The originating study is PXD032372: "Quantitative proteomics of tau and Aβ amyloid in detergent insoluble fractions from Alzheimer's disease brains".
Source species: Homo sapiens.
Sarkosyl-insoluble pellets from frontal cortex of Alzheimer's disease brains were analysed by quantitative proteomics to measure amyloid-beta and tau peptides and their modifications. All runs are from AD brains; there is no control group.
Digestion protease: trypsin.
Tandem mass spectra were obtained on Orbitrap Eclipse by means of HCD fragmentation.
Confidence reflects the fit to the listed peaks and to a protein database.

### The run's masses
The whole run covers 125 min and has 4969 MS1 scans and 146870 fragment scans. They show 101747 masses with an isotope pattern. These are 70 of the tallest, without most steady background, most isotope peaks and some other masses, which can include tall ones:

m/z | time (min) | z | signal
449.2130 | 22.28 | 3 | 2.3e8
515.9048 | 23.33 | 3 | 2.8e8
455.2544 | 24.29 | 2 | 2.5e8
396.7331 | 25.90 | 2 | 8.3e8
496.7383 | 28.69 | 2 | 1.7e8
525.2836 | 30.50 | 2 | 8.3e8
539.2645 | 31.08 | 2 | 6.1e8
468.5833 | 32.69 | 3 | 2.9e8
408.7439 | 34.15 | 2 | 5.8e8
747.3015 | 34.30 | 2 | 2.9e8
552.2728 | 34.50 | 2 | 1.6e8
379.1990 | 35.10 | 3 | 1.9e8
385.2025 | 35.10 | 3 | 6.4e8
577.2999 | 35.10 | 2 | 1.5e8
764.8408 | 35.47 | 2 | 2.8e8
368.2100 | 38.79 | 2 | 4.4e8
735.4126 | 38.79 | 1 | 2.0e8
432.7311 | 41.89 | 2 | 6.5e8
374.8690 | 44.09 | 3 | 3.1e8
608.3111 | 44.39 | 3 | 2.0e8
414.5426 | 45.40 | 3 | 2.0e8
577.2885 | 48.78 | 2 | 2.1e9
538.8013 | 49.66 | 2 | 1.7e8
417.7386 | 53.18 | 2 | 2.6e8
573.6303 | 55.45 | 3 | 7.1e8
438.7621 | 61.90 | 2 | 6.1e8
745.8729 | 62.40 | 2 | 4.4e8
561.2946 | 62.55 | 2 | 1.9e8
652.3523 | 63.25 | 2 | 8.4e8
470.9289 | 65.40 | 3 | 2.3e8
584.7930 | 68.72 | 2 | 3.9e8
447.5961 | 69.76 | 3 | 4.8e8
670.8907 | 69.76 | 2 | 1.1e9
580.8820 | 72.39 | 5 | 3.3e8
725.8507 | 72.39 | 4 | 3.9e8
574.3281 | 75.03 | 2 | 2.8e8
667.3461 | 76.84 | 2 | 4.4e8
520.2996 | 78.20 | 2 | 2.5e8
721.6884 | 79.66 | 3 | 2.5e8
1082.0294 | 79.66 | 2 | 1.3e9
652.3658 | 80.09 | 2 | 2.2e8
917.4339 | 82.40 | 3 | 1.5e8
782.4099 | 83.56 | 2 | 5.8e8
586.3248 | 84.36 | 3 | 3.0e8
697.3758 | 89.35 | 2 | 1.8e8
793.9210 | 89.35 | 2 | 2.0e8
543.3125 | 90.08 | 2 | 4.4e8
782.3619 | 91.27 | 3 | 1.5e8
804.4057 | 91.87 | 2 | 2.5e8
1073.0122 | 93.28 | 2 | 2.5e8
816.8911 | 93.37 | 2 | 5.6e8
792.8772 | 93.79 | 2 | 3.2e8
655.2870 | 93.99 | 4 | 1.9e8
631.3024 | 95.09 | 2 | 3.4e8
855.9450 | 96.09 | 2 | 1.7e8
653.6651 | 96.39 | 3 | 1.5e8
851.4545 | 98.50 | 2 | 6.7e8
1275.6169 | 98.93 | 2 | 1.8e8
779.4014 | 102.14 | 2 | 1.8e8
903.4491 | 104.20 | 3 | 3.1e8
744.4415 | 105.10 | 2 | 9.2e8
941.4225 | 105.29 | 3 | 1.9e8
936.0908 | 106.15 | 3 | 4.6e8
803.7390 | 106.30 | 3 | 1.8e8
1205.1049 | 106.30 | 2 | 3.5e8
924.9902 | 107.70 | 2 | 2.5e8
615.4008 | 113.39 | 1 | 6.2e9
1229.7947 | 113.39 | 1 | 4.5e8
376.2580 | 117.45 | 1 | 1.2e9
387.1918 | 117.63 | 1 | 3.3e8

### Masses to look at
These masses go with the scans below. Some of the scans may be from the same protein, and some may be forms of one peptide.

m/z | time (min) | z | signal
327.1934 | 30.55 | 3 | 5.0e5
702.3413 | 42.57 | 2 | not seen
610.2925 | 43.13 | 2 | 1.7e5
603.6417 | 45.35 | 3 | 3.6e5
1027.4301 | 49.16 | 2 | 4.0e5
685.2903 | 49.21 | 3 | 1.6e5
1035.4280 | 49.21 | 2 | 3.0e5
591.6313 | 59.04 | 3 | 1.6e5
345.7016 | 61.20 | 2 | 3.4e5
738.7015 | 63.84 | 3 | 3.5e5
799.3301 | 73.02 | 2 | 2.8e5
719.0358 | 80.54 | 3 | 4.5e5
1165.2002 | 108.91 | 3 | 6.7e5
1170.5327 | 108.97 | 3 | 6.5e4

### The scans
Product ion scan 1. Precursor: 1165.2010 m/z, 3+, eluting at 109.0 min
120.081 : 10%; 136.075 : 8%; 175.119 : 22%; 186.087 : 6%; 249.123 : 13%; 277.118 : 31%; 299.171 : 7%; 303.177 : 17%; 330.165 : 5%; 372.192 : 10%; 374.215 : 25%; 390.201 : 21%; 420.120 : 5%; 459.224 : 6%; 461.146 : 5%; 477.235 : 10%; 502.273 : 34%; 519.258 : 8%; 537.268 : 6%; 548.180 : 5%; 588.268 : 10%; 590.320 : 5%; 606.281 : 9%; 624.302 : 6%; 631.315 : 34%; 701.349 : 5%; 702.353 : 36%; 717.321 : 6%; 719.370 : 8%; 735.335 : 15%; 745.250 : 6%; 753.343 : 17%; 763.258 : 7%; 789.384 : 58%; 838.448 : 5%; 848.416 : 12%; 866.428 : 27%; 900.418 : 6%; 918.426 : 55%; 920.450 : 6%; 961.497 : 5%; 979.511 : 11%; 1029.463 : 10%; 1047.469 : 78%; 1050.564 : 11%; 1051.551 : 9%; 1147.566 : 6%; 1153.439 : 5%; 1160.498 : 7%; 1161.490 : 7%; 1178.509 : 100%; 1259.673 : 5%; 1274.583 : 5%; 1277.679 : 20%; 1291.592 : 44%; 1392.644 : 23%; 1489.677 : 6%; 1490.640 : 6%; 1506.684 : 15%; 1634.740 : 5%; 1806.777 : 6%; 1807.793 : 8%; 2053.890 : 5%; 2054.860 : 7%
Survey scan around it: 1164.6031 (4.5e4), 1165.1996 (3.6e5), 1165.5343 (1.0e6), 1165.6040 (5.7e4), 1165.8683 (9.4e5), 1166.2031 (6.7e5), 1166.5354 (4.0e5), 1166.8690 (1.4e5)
Putative peptide: EFIFSELLANLYSC(cam)GDQNTLMEESAEQAQR - very high, 99%
Labelled peaks:
120.081 → immonium F
136.075 → immonium Y
175.119 → y1
186.087 → internal AN
249.123 → a2
277.118 → b2
299.171 → internal LAN
303.177 → y2
330.165 → internal SEL
372.192 → b3-H2O
374.215 → y3
390.201 → b3
420.120 → internal SC(cam)GD
461.146 → internal C(cam)GDQ
477.235 → internal IFSE
502.273 → y4
519.258 → b4-H2O
537.268 → b4
624.302 → b5
631.315 → y5
702.353 → y6
735.335 → b6-H2O
753.343 → b6
789.384 → y7
848.416 → b7-H2O
866.428 → b7
900.418 → y8-H2O
918.426 → y8
961.497 → b8-H2O
979.511 → b8
1029.463 → y9-H2O
1047.469 → y9
1147.566 → b10-NH3
1160.498 → y10-H2O
1161.490 → y10-NH3
1178.509 → y10
1259.673 → b11-H2O
1277.679 → b11
1291.592 → y11
1392.644 → y12
1506.684 → y13
1634.740 → y14
1806.777 → y16
1807.793 → y16+i

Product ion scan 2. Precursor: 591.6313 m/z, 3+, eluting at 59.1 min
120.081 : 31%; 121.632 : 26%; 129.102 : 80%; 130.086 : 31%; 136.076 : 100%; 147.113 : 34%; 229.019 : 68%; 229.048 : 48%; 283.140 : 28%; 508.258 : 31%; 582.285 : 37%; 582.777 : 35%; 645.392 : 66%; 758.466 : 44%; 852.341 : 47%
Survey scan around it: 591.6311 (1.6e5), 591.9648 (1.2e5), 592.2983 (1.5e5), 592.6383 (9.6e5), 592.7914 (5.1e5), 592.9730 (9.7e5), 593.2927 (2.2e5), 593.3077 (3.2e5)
Putative peptide: LHQEDNDYINASLIK - high, 90%
Labelled peaks:
129.102 → y1-H2O
130.086 → y1-NH3
136.076 → immonium Y
147.113 → y1
508.258 → b4
645.392 → y6
758.466 → y7
852.341 → b7

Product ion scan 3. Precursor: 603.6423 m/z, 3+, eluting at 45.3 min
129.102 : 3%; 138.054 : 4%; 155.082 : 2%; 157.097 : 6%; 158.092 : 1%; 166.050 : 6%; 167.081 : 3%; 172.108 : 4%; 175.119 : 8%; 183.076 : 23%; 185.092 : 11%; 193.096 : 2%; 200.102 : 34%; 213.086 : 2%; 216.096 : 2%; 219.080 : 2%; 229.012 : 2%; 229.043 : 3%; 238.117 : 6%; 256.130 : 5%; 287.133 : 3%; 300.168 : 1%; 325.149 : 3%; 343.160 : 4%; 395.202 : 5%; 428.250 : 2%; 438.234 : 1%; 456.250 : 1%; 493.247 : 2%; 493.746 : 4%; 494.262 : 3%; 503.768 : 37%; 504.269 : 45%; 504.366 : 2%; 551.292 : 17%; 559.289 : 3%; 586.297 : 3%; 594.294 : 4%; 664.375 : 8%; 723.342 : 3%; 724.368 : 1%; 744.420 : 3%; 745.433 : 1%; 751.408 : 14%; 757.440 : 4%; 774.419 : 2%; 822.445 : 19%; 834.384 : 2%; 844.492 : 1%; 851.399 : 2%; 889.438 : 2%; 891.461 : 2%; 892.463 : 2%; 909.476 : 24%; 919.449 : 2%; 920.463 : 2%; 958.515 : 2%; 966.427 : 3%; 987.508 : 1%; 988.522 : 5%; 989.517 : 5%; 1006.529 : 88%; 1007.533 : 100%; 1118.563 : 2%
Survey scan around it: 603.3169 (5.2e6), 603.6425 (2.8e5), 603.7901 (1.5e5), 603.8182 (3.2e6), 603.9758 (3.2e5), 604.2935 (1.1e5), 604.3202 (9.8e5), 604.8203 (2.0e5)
Putative peptide: KLISSSQVDQETGFNR - high, 90%
Labelled peaks:
158.092 → y1-NH3
175.119 → y1
300.168 → b6-NH3^2
493.247 → y4
594.294 → y5
723.342 → y6
744.420 → b7
834.384 → y7-NH3
851.399 → y7
958.515 → b9
966.427 → y8
Another precursor seems to contribute: AQPSASLGVGYR [z=2] - b2 200.102, y3 395.202, y5 551.292, y6 664.375, y7 751.408, y8 822.445, y9 909.476, y10 1006.529

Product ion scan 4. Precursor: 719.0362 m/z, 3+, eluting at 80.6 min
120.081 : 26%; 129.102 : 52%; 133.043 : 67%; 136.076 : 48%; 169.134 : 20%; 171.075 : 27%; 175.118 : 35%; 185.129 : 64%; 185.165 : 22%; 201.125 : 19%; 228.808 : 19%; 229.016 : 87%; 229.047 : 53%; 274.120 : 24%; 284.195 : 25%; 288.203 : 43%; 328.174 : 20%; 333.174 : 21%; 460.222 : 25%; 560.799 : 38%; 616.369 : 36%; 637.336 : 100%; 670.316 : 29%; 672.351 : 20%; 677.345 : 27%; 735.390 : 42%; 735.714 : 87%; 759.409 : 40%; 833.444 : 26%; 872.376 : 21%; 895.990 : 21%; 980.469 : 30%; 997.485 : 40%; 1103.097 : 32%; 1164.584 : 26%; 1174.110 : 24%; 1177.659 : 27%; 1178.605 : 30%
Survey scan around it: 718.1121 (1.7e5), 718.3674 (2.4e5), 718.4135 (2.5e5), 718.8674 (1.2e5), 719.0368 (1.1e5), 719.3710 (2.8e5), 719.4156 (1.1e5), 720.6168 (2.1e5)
Putative peptide: LAVIQYNLDQSC(cam)LPHDIR - high, 90%
Labelled peaks:
133.043 → immonium C(cam)
136.076 → immonium Y
175.118 → y1
185.129 → b2
284.195 → b3
288.203 → y2
637.336 → y5
677.345 → y11^2
980.469 → y8-NH3
997.485 → y8

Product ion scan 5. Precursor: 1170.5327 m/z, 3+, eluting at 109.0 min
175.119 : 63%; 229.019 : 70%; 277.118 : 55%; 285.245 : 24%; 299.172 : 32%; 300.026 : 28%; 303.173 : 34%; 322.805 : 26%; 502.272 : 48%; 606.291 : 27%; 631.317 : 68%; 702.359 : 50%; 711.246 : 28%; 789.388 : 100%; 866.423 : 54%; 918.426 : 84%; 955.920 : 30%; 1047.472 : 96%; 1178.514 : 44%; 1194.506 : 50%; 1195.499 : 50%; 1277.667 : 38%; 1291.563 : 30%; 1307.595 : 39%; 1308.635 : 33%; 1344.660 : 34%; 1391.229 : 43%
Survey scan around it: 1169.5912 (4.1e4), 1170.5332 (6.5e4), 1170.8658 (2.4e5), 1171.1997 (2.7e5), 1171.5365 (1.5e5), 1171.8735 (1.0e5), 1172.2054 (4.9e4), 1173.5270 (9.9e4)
Relative to scan 1, the neutral mass is about 16.00 Da heavier. The peaks in common include that scan's y1, y2, y4, y5, y6, y7, y8 and y9. Shifted by that mass: that scan's y10 to 1194.506, y11 to 1307.595.
Putative peptide: EFIFSELLANLYSC(cam)GDQNTLM(ox)EESAEQAQR - high, 90%
Labelled peaks:
175.119 → y1
277.118 → b2
299.172 → internal LAN
303.173 → y2
502.272 → y4
606.291 → b5-H2O
631.317 → y5
702.359 → y6
789.388 → y7
866.423 → b7
918.426 → y8
1047.472 → y9
1194.506 → y10
1277.667 → b11
1307.595 → y11

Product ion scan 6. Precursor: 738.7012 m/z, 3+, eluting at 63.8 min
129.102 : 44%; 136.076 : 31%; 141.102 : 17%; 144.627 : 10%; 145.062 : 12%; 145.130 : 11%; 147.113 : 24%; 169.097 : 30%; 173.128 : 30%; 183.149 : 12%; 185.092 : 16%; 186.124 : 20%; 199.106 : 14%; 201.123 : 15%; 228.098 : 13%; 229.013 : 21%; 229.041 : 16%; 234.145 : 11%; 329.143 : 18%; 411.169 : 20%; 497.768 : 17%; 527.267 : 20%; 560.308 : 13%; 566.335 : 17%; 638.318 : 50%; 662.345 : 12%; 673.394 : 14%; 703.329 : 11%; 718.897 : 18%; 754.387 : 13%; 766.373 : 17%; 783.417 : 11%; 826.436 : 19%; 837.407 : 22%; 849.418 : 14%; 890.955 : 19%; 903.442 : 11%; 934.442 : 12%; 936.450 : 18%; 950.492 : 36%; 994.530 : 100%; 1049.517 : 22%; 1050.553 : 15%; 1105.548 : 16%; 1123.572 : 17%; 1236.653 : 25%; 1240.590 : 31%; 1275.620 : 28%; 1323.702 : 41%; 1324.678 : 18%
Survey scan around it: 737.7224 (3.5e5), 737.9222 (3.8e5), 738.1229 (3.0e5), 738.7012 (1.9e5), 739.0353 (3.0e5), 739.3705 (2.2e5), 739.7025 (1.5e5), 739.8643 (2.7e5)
Putative peptide: SGTTSESGALSLEPSHIGDLQK - very high, 99%
Labelled peaks:
129.102 → y1-H2O
145.062 → b2
147.113 → y1
228.098 → b3-H2O
329.143 → b4-H2O
497.768 → y9^2
560.308 → y5
662.345 → y12^2
673.394 → y6
718.897 → y13^2
826.436 → y16^2
890.955 → y17^2
994.530 → y9
1105.548 → y10-H2O
1123.572 → y10
1236.653 → y11
1323.702 → y12

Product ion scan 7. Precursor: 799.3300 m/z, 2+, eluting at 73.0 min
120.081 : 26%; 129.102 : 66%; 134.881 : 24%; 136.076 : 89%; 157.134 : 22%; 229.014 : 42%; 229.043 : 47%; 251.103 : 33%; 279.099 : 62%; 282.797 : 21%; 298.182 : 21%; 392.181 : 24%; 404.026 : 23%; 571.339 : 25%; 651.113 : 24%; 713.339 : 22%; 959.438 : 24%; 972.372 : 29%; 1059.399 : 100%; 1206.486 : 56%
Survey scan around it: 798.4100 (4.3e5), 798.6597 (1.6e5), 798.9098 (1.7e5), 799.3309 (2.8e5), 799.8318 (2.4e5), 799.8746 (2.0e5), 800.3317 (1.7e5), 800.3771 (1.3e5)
Putative peptide: YDLFSDDYDTSEK - high, 90%
Labelled peaks:
120.081 → immonium F
129.102 → y1-H2O
136.076 → immonium Y
251.103 → a2
279.099 → b2
392.181 → b3
972.372 → y8
1059.399 → y9
1206.486 → y10

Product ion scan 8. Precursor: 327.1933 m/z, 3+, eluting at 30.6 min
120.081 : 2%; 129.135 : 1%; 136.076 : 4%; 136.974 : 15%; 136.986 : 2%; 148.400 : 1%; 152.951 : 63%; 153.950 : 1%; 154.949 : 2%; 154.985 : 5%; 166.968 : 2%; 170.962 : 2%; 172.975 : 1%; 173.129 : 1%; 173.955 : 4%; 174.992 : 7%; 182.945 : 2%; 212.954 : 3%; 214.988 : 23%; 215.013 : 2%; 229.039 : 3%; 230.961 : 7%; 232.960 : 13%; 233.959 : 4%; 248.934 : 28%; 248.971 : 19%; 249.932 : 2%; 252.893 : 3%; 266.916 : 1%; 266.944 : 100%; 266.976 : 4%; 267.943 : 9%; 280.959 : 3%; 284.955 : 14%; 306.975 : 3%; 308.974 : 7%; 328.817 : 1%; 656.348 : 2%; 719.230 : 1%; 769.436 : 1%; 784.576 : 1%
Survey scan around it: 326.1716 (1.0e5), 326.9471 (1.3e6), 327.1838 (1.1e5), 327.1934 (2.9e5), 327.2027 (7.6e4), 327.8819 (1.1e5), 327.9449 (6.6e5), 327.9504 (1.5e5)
Putative peptide: LPLSVAHSR - high, 90%
Labelled peaks:
656.348 → y6
769.436 → y7

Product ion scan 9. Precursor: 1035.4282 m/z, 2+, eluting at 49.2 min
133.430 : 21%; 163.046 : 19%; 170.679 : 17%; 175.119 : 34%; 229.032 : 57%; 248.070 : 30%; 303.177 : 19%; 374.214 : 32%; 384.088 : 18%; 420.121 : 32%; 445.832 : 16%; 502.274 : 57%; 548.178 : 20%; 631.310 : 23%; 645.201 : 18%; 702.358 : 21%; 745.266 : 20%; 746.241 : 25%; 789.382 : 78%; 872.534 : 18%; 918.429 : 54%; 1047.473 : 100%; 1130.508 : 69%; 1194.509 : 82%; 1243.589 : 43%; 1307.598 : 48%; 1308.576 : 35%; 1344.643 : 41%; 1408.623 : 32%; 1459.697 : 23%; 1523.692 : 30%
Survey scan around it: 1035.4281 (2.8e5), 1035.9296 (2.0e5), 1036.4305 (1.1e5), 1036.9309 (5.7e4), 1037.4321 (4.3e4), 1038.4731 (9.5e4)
Against scan 5, this peptide measures about 1439.73 Da lighter. The peaks in common include scan 5's y4, y5, y6, y7, y8, y9, y10 and y11.
Putative peptide: SC(cam)GDQNTLM(ox)EESAEQAQR - very high, 99%
Labelled peaks:
175.119 → y1
248.070 → b2
303.177 → y2
374.214 → y3
420.121 → b4
502.274 → y4
548.178 → b5
631.310 → y5
645.201 → b6-NH3
702.358 → y6
745.266 → b7-H2O
746.241 → b7-NH3
789.382 → y7
918.429 → y8
1047.473 → y9
1130.508 → y10-CH4SO
1194.509 → y10
1243.589 → y11-CH4SO
1307.598 → y11
1344.643 → y12-CH4SO
1408.623 → y12

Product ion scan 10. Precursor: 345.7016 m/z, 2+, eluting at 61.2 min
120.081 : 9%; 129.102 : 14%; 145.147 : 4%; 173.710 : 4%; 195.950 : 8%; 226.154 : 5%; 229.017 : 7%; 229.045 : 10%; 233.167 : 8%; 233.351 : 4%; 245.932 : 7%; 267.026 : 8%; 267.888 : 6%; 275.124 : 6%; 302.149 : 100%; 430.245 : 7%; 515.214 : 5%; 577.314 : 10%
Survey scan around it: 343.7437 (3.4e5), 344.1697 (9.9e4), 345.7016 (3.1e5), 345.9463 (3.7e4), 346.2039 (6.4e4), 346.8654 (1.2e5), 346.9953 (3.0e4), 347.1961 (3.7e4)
Putative peptide: no reliable match

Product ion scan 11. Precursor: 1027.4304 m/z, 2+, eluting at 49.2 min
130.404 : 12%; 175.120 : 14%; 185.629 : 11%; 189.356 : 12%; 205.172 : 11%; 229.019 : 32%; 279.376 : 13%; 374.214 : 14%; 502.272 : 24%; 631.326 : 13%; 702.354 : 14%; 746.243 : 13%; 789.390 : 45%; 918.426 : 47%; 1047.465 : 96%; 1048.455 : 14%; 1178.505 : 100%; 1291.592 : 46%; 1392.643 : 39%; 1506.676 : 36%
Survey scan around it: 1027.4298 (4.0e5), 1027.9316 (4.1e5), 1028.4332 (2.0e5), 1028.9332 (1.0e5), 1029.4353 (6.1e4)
Against scan 9, this peptide measures about 16.00 Da lighter. The peaks in common include scan 9's y1, y3, y4, y6, y7, y8 and y9. Moved by the same mass: that scan's y10 to 1178.505, y11 to 1291.592, y12 to 1392.643.
Putative peptide: SC(cam)GDQNTLMEESAEQAQR - very high, 99%
Labelled peaks:
175.120 → y1
374.214 → y3
502.272 → y4
631.326 → y5
702.354 → y6
746.243 → b7-NH3
789.390 → y7
918.426 → y8
1047.465 → y9
1178.505 → y10
1291.592 → y11
1392.643 → y12
1506.676 → y13

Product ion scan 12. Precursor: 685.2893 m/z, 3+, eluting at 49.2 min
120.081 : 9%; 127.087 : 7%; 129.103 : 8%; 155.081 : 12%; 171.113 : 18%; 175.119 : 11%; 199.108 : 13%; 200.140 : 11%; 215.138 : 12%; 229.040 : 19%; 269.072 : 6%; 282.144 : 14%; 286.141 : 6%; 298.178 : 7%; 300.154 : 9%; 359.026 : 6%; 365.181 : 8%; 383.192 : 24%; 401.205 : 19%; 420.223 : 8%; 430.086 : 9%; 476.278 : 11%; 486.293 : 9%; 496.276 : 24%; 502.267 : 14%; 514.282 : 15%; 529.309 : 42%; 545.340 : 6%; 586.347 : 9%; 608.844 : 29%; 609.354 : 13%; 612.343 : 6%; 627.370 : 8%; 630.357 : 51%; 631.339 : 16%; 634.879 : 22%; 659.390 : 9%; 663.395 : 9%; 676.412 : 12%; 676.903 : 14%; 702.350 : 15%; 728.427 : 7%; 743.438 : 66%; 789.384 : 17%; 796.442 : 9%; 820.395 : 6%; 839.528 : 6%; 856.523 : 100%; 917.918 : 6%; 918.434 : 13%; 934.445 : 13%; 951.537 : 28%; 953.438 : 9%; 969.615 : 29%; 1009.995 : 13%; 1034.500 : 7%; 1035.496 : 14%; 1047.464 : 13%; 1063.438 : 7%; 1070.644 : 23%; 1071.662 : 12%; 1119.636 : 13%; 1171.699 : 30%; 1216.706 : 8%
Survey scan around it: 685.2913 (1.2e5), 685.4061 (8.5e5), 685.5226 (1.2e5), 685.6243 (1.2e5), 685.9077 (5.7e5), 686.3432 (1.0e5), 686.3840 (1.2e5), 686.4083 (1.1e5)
Same neutral mass as scan 11, in a different charge state and at about the same time. Shared peaks include that scan's y1, y4, y6, y7, y8 and y9.
Putative peptide: SC(cam)GDQNTLMEESAEQAQR - high, 90%
Labelled peaks:
175.119 → y1
502.267 → y4
702.350 → y6
789.384 → y7
918.434 → y8
1047.464 → y9

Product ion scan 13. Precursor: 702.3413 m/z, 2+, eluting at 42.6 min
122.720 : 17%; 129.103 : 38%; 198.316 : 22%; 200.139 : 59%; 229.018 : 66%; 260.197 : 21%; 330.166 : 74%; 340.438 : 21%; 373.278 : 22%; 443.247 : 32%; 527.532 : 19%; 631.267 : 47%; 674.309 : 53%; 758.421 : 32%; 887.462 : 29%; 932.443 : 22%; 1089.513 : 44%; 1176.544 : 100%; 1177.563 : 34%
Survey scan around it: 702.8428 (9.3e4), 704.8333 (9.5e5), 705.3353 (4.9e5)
Putative peptide: NLSSDEATNPISR - high, 90%
Labelled peaks:
200.139 → a2
758.421 → y7
887.462 → y8
1089.513 → y10
1176.544 → y11

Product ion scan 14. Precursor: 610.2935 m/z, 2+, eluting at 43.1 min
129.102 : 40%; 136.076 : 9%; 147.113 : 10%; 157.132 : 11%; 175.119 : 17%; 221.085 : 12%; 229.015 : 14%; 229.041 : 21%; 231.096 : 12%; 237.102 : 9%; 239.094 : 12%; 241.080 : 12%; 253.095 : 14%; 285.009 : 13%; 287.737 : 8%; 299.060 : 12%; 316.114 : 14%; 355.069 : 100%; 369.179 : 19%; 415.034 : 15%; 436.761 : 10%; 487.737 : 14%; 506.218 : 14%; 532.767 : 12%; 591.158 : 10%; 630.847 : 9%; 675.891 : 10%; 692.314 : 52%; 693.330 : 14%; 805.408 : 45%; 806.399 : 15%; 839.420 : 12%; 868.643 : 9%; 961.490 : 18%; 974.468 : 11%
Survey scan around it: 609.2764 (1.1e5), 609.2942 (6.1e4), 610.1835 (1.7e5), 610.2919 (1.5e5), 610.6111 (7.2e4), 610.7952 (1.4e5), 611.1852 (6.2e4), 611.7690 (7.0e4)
Putative peptide: EEGVISVSEDR - very high, 99%
Labelled peaks:
175.119 → y1
231.096 → a2
241.080 → b2-H2O
316.114 → b3
506.218 → y4
692.314 → y6
805.408 → y7
961.490 → y9

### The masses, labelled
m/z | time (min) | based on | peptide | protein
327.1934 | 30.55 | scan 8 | LPLSVAHSR | CAMTA2
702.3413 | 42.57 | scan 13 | NLSSDEATNPISR | NUFIP2
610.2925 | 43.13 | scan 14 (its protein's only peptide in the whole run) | EEGVISVSEDR | WDFY2 (rests on one peptide)
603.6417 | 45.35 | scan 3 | KLISSSQVDQETGFNR | PJA2
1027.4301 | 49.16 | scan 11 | SC(cam)GDQNTLMEESAEQAQR | DNM1
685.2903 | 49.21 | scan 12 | SC(cam)GDQNTLMEESAEQAQR | DNM1
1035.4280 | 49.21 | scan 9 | SC(cam)GDQNTLM(ox)EESAEQAQR | DNM1
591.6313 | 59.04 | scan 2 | LHQEDNDYINASLIK | PTPN1
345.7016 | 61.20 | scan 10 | unknown | -
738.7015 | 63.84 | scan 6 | SGTTSESGALSLEPSHIGDLQK | NUFIP2
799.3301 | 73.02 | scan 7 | YDLFSDDYDTSEK | SYNJ1
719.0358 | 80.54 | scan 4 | LAVIQYNLDQSC(cam)LPHDIR | KLHDC3
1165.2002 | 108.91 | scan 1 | EFIFSELLANLYSC(cam)GDQNTLMEESAEQAQR | DNM1
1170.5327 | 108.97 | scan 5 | EFIFSELLANLYSC(cam)GDQNTLM(ox)EESAEQAQR | DNM1

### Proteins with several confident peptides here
- Scans 1, 5, 9, 11 and 12: 2 peptides of Dynamin-1 (DNM1, Q05193). These scans cover residues 695-724 of its 864 residues.
- Scans 6 and 13: 2 peptides of FMR1-interacting protein NUFIP2 (NUFIP2, Q7Z417). These scans cover residues 110-122 and 582-603 of its 695 residues.